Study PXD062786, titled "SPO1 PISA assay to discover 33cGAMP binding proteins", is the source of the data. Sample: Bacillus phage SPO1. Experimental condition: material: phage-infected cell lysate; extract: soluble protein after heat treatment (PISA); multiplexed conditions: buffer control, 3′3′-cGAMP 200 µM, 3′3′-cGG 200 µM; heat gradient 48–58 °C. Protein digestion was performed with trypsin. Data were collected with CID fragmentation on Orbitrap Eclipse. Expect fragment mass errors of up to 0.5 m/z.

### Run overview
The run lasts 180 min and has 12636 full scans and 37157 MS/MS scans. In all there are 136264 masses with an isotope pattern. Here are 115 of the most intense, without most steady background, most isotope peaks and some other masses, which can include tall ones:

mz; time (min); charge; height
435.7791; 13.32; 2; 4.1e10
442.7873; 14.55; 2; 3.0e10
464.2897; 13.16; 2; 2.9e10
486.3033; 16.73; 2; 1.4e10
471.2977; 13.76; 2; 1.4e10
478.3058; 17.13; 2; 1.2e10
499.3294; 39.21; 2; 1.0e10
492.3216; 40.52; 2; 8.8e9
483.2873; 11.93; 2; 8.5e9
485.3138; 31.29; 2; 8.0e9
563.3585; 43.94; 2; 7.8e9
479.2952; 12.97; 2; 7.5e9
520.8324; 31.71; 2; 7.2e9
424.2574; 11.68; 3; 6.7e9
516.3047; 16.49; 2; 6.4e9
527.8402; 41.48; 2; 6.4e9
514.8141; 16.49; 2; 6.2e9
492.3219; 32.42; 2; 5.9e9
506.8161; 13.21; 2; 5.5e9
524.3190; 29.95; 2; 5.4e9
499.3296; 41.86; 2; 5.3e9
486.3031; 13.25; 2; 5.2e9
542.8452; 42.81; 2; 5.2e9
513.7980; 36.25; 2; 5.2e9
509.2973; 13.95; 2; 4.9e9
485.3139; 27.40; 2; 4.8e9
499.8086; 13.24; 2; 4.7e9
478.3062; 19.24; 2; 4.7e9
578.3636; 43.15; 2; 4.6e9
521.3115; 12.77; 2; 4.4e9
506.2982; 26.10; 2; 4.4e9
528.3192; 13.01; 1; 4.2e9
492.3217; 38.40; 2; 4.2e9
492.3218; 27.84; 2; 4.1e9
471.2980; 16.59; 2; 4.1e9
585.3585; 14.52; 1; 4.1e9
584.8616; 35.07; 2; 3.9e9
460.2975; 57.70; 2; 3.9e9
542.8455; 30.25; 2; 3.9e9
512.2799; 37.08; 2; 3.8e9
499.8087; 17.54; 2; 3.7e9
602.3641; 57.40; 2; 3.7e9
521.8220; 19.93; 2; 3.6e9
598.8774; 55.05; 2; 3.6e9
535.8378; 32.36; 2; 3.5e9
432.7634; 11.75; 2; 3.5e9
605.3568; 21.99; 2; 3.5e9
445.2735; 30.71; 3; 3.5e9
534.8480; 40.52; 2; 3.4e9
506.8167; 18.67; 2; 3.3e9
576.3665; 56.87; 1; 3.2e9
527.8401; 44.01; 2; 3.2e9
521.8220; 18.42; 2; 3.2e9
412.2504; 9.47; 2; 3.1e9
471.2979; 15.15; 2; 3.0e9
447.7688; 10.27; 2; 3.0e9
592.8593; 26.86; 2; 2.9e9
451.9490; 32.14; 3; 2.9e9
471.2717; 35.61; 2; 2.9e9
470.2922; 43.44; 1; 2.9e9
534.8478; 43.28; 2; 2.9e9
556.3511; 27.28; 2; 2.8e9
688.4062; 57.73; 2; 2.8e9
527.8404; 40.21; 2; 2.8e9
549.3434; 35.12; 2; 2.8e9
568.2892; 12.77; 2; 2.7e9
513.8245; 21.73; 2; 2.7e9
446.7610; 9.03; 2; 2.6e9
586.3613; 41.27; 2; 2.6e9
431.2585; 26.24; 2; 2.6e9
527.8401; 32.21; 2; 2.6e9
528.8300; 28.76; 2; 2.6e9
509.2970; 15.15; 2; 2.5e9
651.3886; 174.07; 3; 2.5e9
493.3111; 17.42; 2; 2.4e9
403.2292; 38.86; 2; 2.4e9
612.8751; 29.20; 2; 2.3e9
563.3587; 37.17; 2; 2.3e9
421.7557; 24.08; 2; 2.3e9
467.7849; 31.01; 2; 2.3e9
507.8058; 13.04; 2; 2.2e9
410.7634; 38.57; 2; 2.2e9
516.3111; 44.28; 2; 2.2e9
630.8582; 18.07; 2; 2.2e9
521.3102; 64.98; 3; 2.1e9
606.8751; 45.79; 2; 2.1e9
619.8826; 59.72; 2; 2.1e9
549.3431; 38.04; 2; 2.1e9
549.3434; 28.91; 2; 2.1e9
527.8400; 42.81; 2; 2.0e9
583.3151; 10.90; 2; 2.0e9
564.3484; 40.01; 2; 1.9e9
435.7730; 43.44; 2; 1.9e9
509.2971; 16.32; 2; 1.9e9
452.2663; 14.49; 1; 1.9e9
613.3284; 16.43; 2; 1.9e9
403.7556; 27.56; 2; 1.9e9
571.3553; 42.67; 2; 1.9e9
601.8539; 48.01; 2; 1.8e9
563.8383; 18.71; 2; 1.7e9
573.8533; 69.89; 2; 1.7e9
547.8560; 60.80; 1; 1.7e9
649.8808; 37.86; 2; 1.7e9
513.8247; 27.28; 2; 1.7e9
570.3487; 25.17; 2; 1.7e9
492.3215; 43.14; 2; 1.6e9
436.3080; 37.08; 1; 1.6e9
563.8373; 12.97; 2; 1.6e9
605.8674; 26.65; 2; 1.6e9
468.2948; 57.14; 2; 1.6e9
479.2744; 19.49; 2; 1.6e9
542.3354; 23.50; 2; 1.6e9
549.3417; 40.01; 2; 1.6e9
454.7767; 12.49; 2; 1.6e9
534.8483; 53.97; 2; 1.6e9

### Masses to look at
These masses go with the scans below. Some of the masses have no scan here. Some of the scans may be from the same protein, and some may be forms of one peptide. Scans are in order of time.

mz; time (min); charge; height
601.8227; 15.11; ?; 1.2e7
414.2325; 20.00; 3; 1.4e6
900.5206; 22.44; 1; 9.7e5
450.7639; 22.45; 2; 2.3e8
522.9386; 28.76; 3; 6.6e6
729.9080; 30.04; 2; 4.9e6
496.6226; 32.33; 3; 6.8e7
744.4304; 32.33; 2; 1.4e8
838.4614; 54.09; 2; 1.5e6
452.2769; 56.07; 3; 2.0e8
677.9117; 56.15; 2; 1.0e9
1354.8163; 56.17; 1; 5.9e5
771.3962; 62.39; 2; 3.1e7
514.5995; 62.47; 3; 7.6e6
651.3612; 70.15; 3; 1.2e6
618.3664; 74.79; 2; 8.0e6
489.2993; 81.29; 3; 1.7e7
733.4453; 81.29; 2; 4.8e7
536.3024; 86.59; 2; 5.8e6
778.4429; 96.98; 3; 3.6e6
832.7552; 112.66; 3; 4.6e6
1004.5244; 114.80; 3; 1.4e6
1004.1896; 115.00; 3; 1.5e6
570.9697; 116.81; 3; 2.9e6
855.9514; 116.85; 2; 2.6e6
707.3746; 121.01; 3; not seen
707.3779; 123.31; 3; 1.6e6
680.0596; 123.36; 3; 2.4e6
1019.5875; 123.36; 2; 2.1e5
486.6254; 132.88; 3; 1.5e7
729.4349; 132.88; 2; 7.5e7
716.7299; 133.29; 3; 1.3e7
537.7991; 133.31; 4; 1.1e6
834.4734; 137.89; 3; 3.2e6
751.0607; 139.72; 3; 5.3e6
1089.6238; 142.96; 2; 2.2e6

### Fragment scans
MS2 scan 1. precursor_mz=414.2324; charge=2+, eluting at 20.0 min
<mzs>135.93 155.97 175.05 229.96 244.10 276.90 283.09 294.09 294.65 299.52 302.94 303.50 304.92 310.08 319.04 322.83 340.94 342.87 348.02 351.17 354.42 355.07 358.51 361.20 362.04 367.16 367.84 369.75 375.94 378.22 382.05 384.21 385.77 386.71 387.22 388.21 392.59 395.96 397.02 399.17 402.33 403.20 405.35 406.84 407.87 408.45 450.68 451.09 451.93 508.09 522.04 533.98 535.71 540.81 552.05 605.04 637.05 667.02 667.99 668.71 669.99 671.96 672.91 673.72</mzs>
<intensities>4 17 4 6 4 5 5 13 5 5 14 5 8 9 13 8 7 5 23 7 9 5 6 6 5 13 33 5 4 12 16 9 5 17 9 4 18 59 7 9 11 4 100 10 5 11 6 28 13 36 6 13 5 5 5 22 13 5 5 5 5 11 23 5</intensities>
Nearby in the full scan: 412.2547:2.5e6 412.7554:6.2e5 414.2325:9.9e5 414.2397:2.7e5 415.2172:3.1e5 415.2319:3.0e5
Possible peptides: unidentified

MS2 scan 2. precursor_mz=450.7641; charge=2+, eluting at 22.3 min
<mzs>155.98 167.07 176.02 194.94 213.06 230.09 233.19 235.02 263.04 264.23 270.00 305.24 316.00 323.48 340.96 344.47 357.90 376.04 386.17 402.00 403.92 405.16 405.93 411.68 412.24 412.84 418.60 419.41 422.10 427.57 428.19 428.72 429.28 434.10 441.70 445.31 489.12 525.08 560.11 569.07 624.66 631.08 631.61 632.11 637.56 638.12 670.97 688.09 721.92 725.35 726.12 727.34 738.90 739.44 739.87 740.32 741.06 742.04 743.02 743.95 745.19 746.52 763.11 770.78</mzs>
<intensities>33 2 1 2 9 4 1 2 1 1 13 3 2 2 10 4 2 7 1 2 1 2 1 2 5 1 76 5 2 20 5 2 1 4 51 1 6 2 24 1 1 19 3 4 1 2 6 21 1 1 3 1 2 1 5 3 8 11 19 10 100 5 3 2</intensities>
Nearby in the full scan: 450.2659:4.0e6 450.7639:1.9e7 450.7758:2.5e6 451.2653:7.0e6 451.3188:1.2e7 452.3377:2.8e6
Possible peptides:
1. [+304.2071]-ALAAGGH | 0.98
Peak annotations:
745.19 b6
441.70 precursor-H2O++
155.98 y1
560.11 b3
688.09 b5
631.08 b4
270.00 y3
340.96 y4
213.06 y2
376.04 b1
489.12 b2
525.08 y6

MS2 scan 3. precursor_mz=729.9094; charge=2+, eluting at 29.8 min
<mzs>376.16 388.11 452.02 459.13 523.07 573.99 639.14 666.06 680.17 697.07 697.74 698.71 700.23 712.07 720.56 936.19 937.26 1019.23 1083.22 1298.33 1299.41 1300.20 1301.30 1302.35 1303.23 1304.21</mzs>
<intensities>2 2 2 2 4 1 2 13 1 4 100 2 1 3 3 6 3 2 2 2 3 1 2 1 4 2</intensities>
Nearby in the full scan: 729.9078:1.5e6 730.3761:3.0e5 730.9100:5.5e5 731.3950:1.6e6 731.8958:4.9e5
Possible peptides:
1. [+304.2071]-AM[+15.9949]PEATSK[+304.2071] | 0.30
Peak annotations:
936.19 y6
523.07 b2
720.56 precursor-H2O++
937.26 y6 isotope
376.16 b1
639.14 y3
1083.22 y7

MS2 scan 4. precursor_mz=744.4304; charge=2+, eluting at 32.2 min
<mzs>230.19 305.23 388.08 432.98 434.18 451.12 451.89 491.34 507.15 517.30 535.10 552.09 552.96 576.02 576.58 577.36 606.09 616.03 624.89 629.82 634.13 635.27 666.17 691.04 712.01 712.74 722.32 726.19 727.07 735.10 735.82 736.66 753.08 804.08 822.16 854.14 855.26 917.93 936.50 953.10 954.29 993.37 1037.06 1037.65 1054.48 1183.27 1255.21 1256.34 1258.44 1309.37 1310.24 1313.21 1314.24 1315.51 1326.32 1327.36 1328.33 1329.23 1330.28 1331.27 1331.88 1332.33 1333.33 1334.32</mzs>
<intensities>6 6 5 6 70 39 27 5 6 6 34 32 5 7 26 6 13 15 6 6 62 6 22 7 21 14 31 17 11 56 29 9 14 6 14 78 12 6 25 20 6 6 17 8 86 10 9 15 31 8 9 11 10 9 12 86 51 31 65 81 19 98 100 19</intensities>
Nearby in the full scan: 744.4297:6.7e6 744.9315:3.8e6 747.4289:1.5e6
Possible peptides:
1. [+304.2071]-ETVTSNTK[+304.2071] | 0.99
Peak annotations:
1054.48 y7
854.14 y5
434.18 b1
634.13 b3
451.12 y1
535.10 b2
552.09 y2
936.50 b6 or y6-NH3
666.17 y3
616.03 b3-H2O
753.08 y4
822.16 b5
606.09 a3
855.26 y5 isotope
804.08 b5-H2O
517.30 b2-H2O
635.27 b3 isotope
432.98 y1-H2O
507.15 a2
552.96 y2 isotope

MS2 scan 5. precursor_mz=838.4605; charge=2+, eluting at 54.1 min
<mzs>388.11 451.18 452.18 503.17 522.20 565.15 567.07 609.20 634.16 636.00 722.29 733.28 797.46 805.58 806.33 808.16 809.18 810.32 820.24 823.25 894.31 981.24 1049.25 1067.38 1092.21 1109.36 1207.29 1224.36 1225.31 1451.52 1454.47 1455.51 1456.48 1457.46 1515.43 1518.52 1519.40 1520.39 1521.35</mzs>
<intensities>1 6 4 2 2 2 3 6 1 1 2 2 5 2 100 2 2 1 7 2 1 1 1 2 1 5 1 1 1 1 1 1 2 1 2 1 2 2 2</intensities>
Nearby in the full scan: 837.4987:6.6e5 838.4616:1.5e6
Possible peptides:
1. [+304.2071]-M[+15.9949]DQSATLSAK[+304.2071] | 0.99
Peak annotations:
806.33 y5-NH3
451.18 y1
609.20 y3
1109.36 y8
567.07 b2
722.29 y4
522.20 y2
1067.38 b7

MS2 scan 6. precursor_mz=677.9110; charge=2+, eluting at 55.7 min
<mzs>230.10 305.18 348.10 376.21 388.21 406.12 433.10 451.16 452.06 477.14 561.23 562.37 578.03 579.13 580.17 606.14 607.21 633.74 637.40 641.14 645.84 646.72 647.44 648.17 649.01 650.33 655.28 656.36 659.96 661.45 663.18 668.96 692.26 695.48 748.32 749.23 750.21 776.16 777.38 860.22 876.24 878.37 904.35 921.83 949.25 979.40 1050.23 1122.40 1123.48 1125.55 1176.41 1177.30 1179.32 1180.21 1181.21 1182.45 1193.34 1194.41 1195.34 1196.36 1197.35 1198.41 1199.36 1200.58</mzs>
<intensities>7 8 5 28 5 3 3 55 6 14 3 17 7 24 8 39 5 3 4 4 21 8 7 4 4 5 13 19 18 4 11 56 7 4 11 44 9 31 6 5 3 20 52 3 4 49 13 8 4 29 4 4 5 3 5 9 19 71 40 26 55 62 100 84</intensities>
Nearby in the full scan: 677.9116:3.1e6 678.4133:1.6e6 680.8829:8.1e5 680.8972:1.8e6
Possible peptides:
1. [+304.2071]-ATEGLQK[+304.2071] | 0.99
Peak annotations:
668.96 precursor-H2O++
451.16 y1
904.35 b6
979.40 y6
749.23 y4
606.14 b3
776.16 b5
376.21 b1
579.13 y2
878.37 y5
477.14 b2
663.18 b4
748.32 a5
750.21 y4 isotope
580.17 y2 isotope
692.26 y3
452.06 y1 isotope
348.10 a1
607.21 b3 isotope
433.10 y1-H2O
561.23 y2-H2O

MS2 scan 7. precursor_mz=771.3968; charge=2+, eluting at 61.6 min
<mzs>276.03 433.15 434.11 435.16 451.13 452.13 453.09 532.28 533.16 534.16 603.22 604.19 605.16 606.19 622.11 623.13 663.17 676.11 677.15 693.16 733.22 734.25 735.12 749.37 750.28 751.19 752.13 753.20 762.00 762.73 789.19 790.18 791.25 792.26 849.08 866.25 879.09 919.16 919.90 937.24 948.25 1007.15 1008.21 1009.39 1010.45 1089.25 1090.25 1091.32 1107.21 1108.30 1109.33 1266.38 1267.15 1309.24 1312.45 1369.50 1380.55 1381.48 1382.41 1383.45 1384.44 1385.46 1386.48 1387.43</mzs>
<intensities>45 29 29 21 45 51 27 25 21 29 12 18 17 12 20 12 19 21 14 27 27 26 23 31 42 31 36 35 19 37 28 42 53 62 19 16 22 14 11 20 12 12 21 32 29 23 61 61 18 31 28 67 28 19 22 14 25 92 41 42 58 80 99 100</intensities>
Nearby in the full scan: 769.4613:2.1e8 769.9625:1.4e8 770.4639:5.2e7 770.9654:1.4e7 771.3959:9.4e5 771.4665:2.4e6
Possible peptides:
1. [+304.2071]-FAAVGEGTNDTR | 0.99
Peak annotations:
1266.38 b10
792.26 y7
1090.25 y11
452.13 b1
276.03 y2
750.28 b5
762.73 precursor-H2O++
693.16 b4
663.17 y6
606.19 y5
948.25 y9

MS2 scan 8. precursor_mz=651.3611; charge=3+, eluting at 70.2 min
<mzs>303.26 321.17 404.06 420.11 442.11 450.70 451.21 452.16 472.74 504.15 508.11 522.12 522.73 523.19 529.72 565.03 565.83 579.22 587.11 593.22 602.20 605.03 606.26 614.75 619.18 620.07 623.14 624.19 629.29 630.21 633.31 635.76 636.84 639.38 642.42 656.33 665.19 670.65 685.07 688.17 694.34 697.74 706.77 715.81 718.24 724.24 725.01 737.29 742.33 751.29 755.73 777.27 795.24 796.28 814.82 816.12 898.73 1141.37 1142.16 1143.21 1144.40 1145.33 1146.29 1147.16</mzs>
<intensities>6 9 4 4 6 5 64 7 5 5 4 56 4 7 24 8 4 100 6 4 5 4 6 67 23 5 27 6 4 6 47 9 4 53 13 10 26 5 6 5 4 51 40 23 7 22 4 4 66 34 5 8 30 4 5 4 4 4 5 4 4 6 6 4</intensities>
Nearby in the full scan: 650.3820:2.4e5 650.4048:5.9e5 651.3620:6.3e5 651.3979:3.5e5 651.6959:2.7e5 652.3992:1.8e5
Possible peptides:
1. [+304.2071]-HPFEENVATTAK[+304.2071] | 0.99
Peak annotations:
579.22 b7++
614.75 b8++
742.33 b11-H2O++
451.21 y1
522.12 y2
751.29 b11++
795.24 y5
623.14 y3
665.19 b9++
529.72 b6++
715.81 b10++
724.24 y4
656.33 b9-H2O++
777.27 y5-H2O
452.16 y1 isotope
442.11 b1
624.19 y3 isotope
504.15 y2-H2O
755.73 y11++
796.28 y5 isotope

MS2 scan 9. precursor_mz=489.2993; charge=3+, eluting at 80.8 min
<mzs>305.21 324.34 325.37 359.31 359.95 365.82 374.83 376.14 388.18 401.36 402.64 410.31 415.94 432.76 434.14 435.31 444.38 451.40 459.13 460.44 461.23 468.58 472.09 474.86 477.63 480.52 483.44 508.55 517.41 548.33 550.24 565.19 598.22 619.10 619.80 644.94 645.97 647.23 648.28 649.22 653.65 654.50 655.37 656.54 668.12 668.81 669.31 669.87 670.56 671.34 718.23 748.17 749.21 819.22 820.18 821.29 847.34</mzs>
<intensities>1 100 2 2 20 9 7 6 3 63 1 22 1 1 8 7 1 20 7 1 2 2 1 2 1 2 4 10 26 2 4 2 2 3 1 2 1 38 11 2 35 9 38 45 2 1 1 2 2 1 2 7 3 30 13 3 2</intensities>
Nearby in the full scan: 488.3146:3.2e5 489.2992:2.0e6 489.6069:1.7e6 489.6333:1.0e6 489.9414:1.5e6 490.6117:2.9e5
Possible peptides:
1. [+304.2071]-DNLTAPVK[+304.2071] | 0.95
Peak annotations:
324.34 y3++ or b3++
647.23 y3 or b3
819.22 b5
410.31 y5++ or b5++
359.95 y4++
820.18 b5 isotope
508.55 b7++
434.14 y1-NH3
748.17 b4
550.24 y2
749.21 b4 isotope
619.10 a3

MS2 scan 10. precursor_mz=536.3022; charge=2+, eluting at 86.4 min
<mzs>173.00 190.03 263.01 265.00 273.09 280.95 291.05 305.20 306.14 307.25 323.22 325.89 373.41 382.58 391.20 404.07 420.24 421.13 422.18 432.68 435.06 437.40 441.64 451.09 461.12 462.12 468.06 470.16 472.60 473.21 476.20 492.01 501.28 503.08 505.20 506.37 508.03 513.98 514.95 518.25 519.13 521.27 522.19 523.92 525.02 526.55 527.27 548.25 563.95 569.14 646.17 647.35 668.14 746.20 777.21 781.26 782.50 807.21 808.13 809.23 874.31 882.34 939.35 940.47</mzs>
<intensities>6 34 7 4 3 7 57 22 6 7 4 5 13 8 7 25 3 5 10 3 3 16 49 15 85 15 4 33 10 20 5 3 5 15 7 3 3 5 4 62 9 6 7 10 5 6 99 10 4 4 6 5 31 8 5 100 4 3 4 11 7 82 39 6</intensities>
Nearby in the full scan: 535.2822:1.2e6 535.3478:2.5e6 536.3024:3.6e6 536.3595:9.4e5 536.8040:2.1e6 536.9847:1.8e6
Possible peptides:
1. [+304.2071]-YTVLTGN | 0.99
Peak annotations:
781.26 b4
527.27 precursor-H2O++
882.34 b5
291.05 y3
939.35 b6
190.03 y2
668.14 b3
404.07 y4
503.08 y5
940.47 b6 isotope
569.14 b2
468.06 b1

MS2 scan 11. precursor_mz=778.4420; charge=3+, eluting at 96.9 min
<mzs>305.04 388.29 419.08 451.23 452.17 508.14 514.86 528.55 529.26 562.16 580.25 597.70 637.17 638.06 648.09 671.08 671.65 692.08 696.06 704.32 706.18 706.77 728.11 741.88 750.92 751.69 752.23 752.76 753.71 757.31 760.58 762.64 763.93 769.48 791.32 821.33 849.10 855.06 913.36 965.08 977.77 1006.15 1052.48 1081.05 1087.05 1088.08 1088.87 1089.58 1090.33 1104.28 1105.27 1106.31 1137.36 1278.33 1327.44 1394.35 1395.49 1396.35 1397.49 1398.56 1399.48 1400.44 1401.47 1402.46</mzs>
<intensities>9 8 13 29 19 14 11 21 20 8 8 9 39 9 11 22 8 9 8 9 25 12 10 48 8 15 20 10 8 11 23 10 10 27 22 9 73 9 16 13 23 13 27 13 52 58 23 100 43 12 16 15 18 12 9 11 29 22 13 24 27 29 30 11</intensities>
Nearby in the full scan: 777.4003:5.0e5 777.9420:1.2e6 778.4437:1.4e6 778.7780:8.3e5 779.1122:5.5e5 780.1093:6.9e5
Possible peptides:
1. [+304.2071]-TFAK[+304.2071]PEEAVDEGK[+304.2071] | 0.99
Peak annotations:
849.10 b10++
741.88 b8++
637.17 y3
451.23 y1
706.18 b7++
791.32 b9++
752.23 y4
913.36 b11++
508.14 y2
638.06 y3 isotope

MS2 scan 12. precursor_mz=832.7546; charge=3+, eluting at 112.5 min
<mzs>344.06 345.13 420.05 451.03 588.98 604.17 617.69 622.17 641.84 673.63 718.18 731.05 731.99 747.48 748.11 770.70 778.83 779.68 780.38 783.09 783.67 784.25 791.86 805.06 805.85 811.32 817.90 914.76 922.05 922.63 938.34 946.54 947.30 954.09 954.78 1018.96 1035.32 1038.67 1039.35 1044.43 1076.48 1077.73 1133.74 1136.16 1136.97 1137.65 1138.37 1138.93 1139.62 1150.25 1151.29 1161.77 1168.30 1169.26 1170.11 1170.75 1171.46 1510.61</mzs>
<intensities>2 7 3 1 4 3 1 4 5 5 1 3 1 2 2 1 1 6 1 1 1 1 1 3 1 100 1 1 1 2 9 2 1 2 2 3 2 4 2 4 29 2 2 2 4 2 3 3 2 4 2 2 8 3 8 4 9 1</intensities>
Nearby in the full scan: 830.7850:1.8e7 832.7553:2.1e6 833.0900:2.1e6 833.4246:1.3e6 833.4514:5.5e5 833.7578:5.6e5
Possible peptides:
1. [+304.2071]-DAIYM[+15.9949]K[+304.2071]PDFSDEDGIR | 0.99
Peak annotations:
1076.48 b13++
938.34 y8
345.13 y3
779.68 b8++
673.63 b6++
588.98 y5
1150.25 y10
420.05 b1
1018.96 b12++
604.17 b3
1151.29 y10 isotope

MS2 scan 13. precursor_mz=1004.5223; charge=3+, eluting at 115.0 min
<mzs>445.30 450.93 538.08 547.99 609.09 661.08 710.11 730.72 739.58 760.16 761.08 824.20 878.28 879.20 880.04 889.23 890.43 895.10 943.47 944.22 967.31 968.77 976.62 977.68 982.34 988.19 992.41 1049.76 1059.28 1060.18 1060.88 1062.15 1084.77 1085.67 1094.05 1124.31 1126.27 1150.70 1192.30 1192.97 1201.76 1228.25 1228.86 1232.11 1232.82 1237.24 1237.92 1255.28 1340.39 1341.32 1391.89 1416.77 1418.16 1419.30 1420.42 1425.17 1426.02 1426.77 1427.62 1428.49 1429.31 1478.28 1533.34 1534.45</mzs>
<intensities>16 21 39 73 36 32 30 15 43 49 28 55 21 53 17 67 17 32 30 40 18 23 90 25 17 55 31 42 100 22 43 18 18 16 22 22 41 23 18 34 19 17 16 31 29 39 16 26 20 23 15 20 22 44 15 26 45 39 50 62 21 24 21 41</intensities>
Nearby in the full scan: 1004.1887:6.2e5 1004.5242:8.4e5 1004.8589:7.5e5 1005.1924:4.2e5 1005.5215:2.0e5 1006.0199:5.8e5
Possible peptides:
1. [+304.2071]-GADLVEVAPVYDHSEQTANTASK[+304.2071] selected as M+1 | 0.90
Peak annotations:
1059.28 b8
976.62 y15++
547.99 b3
889.23 b6
824.20 y5
988.19 b7
879.20 b14++
760.16 b5
739.58 y11++
1126.27 y18++
944.22 b15++
538.08 y2
1237.24 b21++
609.09 y3
895.10 y6
661.08 b4
1232.11 y20++
710.11 y4
761.08 b5 isotope
1150.70 b19++
1094.05 b18++
1124.31 y8
1060.18 b8 isotope
450.93 y1
878.28 y13++
1340.39 y10
1201.76 b20++
967.31 y15-H2O++
1084.77 b18-H2O++
1192.30 b20-H2O++

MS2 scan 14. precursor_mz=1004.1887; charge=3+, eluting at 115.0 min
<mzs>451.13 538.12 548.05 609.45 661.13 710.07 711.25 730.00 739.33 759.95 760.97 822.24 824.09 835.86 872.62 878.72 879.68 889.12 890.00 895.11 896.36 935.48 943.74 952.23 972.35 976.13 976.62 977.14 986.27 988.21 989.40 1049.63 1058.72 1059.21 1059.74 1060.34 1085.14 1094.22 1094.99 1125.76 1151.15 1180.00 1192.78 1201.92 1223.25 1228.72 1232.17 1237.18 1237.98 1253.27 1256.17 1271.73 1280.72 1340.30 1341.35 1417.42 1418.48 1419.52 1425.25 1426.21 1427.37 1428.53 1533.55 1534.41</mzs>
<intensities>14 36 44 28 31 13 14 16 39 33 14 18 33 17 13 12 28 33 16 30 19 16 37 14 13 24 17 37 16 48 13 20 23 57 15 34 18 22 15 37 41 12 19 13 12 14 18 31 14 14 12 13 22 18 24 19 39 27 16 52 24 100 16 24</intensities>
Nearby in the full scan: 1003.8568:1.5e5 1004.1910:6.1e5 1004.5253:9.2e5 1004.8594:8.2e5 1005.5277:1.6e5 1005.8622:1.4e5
Possible peptides:
1. [+304.2071]-GADLVEVAPVYDHSEQTANTASK[+304.2071] | 0.99
Peak annotations:
1059.21 b8
988.21 b7
548.05 b3
1151.15 b19++
1418.48 b11
739.33 y11++
943.74 b15++
1125.76 y18++
538.12 y2
889.12 b6
824.09 y5
759.95 b5
1237.18 b21++
661.13 b4
895.11 y6
879.68 b14++
1419.52 b11 isotope
976.13 y15++
1058.72 b17++
1094.22 b18++
1232.17 y20++
1340.30 y10
835.86 b13++
1533.55 b12
890.00 b6 isotope
760.97 b5 isotope
451.13 y1
1253.27 y9
710.07 y4
989.40 b7 isotope

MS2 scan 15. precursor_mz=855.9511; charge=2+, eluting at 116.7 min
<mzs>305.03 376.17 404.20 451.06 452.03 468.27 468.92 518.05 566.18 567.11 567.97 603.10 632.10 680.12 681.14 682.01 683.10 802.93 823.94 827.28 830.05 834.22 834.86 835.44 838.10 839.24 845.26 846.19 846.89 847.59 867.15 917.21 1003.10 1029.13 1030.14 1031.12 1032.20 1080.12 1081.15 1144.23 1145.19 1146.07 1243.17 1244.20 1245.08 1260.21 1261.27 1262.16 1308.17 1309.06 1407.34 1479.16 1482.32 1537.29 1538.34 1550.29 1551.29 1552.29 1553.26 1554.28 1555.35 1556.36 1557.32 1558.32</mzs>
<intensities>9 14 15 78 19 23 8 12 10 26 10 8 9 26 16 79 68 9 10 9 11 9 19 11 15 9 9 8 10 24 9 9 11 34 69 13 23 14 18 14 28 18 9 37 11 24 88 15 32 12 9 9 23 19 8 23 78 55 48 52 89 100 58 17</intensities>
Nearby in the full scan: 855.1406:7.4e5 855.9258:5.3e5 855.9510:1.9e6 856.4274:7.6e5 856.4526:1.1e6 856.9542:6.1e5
Possible peptides:
1. [+304.2071]-YVDYWNDK[+304.2071] | 0.99
Peak annotations:
682.01 b3
451.06 y1
1029.13 y5
1145.19 b6
567.11 b2
680.12 y3
1260.21 b7
452.03 y1 isotope
1146.07 b6 isotope
1144.23 y6
566.18 y2
567.97 b2 isotope
846.89 precursor-H2O++
827.28 b4-H2O
1243.17 y7 or b7-NH3
845.26 b4

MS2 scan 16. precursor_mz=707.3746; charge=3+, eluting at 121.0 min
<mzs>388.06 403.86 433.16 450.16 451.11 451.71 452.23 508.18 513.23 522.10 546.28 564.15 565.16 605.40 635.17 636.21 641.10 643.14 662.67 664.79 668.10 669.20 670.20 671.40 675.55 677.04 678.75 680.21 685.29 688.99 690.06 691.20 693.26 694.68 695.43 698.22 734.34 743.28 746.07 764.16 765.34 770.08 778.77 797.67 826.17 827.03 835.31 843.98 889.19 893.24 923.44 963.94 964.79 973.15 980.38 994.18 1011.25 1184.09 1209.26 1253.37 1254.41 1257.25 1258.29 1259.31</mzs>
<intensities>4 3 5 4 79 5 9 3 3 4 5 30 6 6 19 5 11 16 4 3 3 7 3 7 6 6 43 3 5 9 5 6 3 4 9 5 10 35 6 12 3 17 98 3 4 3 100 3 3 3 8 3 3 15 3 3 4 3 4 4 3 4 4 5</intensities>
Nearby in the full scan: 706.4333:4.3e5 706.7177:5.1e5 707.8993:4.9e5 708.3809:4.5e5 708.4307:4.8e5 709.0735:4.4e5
Possible peptides:
1. [+304.2071]-QIGDEM[+15.9949]TNFEALK[+304.2071] | 0.99
Peak annotations:
835.31 b12++
778.77 b11++
451.11 y1
678.75 b9++
743.28 b10++
564.15 y2
635.17 y3
770.08 b11-H2O++ or b11-NH3++
764.16 y4
734.34 b10-H2O++
565.16 y2 isotope
636.21 y3 isotope
1209.26 b8
513.23 y6++
994.18 b6
765.34 y4 isotope

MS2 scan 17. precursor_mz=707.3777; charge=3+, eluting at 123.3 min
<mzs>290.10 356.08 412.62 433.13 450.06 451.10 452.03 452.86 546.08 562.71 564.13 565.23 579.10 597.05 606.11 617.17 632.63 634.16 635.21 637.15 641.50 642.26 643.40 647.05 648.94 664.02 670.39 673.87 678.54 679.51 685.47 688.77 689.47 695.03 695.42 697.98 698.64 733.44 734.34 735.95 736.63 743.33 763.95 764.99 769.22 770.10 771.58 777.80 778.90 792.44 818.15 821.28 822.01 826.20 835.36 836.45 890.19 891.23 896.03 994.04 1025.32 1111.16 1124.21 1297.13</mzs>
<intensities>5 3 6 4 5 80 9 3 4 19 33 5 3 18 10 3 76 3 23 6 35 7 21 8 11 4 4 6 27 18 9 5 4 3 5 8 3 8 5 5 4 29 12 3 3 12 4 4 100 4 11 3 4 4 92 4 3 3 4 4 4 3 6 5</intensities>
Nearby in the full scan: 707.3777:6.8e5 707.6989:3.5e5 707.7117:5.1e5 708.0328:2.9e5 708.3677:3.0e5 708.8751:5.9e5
The same precursor as scan 16, but 2 min later. Shared peaks include scan 16's b9++, b10++, b11++, b12++, y1 and y3.
Possible peptides:
1. [+304.2071]-QIGDEM[+15.9949]TNFEALK[+304.2071] | 0.99
Peak annotations:
778.90 b11++
835.36 b12++
451.10 y1
564.13 y2 or y7++
743.33 b10++
678.54 b9++
635.21 y3
770.10 b11-H2O++ or b11-NH3++
452.03 y1 isotope
637.15 y8++
1025.32 y6

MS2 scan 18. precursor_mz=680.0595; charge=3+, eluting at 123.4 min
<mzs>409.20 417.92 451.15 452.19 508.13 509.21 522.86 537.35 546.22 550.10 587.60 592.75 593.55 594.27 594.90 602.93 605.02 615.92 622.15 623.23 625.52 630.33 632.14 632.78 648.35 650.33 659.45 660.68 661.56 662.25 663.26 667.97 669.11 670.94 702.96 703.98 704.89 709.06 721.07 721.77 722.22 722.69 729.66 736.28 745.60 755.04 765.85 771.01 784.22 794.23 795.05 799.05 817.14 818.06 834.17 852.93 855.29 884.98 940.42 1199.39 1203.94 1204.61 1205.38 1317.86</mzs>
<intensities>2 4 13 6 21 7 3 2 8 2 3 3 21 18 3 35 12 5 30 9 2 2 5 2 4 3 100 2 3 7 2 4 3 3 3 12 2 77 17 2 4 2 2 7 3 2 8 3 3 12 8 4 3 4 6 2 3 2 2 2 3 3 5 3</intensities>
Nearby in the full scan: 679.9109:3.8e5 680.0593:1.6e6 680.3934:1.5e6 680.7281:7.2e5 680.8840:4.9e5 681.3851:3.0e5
Possible peptides:
1. [+304.2071]-EVVAGEDSLIVNGK[+304.2071] | 0.99
Peak annotations:
659.45 b10++
709.06 b11++
602.93 b9++
622.15 y3
508.13 y2
593.55 b9-H2O++
721.07 y4
451.15 y1
703.98 y11++
623.23 y3 isotope
765.85 b12++
546.22 b8++
509.21 y2 isotope
632.14 b3

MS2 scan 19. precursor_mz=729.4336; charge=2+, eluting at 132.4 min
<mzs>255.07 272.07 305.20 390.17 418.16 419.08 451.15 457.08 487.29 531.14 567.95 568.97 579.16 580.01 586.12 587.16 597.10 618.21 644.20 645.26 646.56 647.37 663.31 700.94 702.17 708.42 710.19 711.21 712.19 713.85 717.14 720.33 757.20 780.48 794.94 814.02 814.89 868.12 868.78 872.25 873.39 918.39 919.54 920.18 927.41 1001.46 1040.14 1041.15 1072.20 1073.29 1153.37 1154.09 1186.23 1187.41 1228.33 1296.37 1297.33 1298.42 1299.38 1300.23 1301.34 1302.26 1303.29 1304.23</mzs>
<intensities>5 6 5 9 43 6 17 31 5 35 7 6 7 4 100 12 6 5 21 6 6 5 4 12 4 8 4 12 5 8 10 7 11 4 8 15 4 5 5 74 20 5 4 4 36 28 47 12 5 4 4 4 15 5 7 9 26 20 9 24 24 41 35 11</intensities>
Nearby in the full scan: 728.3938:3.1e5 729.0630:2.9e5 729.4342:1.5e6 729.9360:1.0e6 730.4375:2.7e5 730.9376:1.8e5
Possible peptides:
1. [+304.2071]-LIIIDEANPR | 0.99
Peak annotations:
586.12 y5
872.25 b5
1040.14 y9
418.16 b1
927.41 y8
531.14 b2
457.08 y4
1001.46 b6
644.20 b3
873.39 b5 isotope
1186.23 b8
814.02 y7
700.94 y6
1041.15 y9 isotope
587.16 y5 isotope
757.20 b4
390.17 a1
567.95 y5-H2O
720.33 precursor-H2O++
272.07 y2
419.08 b1 isotope
645.26 b3 isotope
1187.41 b8 isotope
814.89 y7 isotope

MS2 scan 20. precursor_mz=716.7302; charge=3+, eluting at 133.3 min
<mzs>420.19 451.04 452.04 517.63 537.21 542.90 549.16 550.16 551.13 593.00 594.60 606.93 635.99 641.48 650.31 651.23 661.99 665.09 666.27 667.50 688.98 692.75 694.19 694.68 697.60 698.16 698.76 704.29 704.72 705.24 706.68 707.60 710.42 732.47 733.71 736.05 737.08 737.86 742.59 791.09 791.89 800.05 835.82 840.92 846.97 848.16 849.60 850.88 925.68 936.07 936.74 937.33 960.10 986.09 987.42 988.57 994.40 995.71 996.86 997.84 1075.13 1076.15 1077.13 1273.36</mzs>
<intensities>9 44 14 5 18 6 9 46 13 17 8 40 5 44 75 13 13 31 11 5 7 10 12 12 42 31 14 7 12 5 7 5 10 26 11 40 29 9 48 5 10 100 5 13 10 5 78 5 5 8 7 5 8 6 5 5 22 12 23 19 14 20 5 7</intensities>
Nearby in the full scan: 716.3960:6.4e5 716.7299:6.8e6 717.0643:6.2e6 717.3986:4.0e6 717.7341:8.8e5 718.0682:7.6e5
Possible peptides:
1. [+304.2071]-DELANIDHSIADVK[+304.2071] | 0.99
Peak annotations:
800.05 y12++ or b12++
849.60 b13++ or y5
650.31 b9++
742.59 b11++
550.16 y2
451.04 y1
697.60 b10-H2O++
736.05 y4
606.93 b8++
665.09 y3
537.21 y7++
452.04 y1 isotope
1075.13 b7
551.13 y2 isotope
661.99 b3
666.27 y3 isotope
710.42 precursor-H2O+++
846.97 b5
549.16 b2
936.07 y6
960.10 b6
594.60 y8++
706.68 b10++
848.16 b5 isotope

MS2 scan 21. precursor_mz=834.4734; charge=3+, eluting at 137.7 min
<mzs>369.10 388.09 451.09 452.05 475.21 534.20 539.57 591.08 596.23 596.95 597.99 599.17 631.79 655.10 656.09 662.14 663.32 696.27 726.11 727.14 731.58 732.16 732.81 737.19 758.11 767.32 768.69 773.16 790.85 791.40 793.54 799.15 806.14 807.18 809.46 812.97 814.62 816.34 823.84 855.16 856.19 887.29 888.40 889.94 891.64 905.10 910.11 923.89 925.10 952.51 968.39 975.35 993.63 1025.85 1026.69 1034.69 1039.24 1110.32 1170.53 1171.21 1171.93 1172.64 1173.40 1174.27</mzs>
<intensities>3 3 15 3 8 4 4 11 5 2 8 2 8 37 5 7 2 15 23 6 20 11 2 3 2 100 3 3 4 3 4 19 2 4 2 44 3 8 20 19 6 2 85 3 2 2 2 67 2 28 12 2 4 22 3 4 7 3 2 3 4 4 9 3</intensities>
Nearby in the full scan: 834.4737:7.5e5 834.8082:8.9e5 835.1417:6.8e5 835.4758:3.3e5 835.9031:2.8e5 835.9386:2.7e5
Possible peptides:
1. [+304.2071]-K[+304.2071]PDEIAEAAIEAGM[+15.9949]K[+304.2071] | 0.99
Peak annotations:
767.32 b9++
888.40 b11++
923.89 b12++
655.10 y3
952.51 b13++
726.11 y4
1025.85 b14++
823.84 b10++
731.58 b8++
855.16 y5
451.09 y1
696.27 b7++
968.39 y6
1173.40 b5-H2O
475.21 b3++
816.34 b2-H2O
1039.24 y7
727.14 y4 isotope
856.19 y5 isotope
656.09 y3 isotope
539.57 b4++
737.19 b1
369.10 b1++
1110.32 y8
452.05 y1 isotope
1174.27 b5-H2O isotope

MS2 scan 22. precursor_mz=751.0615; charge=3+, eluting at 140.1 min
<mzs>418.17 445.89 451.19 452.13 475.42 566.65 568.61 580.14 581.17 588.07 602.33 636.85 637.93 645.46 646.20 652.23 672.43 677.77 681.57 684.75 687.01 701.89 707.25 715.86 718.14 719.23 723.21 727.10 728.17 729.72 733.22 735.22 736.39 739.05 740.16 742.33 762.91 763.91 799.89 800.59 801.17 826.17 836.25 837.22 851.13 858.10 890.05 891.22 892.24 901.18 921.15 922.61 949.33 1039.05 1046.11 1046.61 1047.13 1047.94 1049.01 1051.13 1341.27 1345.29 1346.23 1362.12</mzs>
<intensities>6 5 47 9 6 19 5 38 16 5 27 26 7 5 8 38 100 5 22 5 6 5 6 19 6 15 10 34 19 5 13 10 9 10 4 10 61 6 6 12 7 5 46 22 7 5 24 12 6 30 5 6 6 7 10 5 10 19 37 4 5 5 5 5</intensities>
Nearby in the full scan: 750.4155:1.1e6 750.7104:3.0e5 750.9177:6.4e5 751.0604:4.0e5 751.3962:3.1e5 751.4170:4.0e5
Possible peptides:
1. [+304.2071]-AVLNADDEASAYFEK[+304.2071] | 0.99
Peak annotations:
672.43 b11-H2O++
762.91 b12++
451.19 y1
836.25 b13++
580.14 y2
727.10 y3
901.18 b14++
602.33 b9++
636.85 b10-H2O++
681.57 b11++
566.65 b8++
728.17 y3 isotope
581.17 y2 isotope
452.13 y1 isotope
646.20 b10++
588.07 b3

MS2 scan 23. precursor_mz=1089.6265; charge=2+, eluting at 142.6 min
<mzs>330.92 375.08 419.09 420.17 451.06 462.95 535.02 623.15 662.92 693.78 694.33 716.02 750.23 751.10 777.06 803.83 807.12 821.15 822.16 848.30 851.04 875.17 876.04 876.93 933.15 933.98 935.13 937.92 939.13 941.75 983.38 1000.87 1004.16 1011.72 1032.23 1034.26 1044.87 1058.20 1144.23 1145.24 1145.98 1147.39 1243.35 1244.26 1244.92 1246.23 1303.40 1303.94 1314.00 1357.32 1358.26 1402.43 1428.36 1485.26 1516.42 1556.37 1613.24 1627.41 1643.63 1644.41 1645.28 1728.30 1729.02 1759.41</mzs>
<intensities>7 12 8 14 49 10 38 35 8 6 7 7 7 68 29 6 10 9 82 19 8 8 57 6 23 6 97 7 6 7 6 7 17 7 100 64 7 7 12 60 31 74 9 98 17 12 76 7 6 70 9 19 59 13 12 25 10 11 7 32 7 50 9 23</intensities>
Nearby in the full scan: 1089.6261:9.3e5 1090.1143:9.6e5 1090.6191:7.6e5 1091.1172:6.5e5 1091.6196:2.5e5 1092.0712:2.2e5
Possible peptides: no peptide assigned

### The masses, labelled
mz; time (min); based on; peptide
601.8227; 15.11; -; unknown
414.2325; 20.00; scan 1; unknown
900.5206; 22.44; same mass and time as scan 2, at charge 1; [+304.2071]-ALAAGGH
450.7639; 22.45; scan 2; [+304.2071]-ALAAGGH
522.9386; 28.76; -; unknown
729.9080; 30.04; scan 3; [+304.2071]-AM[+15.9949]PEATSK[+304.2071] (only a guess)
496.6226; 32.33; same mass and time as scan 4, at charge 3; [+304.2071]-ETVTSNTK[+304.2071]
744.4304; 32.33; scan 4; [+304.2071]-ETVTSNTK[+304.2071]
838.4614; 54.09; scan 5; [+304.2071]-M[+15.9949]DQSATLSAK[+304.2071]
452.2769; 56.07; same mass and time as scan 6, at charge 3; [+304.2071]-ATEGLQK[+304.2071]
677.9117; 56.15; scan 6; [+304.2071]-ATEGLQK[+304.2071]
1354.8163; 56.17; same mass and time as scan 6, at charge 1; [+304.2071]-ATEGLQK[+304.2071]
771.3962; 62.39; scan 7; [+304.2071]-FAAVGEGTNDTR
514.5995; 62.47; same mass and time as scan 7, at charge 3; [+304.2071]-FAAVGEGTNDTR
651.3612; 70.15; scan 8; [+304.2071]-HPFEENVATTAK[+304.2071]
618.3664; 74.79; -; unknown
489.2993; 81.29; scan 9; [+304.2071]-DNLTAPVK[+304.2071]
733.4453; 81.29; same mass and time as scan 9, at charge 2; [+304.2071]-DNLTAPVK[+304.2071]
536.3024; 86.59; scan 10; [+304.2071]-YTVLTGN
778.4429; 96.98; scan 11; [+304.2071]-TFAK[+304.2071]PEEAVDEGK[+304.2071]
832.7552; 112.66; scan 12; [+304.2071]-DAIYM[+15.9949]K[+304.2071]PDFSDEDGIR
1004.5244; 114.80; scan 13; [+304.2071]-GADLVEVAPVYDHSEQTANTASK[+304.2071] selected as M+1
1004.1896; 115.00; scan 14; [+304.2071]-GADLVEVAPVYDHSEQTANTASK[+304.2071]
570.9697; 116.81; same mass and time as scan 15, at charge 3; [+304.2071]-YVDYWNDK[+304.2071]
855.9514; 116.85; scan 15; [+304.2071]-YVDYWNDK[+304.2071]
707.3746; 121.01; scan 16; [+304.2071]-QIGDEM[+15.9949]TNFEALK[+304.2071]
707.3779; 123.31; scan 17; [+304.2071]-QIGDEM[+15.9949]TNFEALK[+304.2071]
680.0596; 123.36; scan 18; [+304.2071]-EVVAGEDSLIVNGK[+304.2071]
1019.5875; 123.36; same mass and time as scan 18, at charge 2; [+304.2071]-EVVAGEDSLIVNGK[+304.2071]
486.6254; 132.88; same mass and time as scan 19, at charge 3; [+304.2071]-LIIIDEANPR
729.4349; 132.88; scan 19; [+304.2071]-LIIIDEANPR
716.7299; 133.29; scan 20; [+304.2071]-DELANIDHSIADVK[+304.2071]
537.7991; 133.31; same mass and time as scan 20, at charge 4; [+304.2071]-DELANIDHSIADVK[+304.2071]
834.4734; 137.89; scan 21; [+304.2071]-K[+304.2071]PDEIAEAAIEAGM[+15.9949]K[+304.2071]
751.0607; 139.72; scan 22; [+304.2071]-AVLNADDEASAYFEK[+304.2071]
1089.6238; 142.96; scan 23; unknown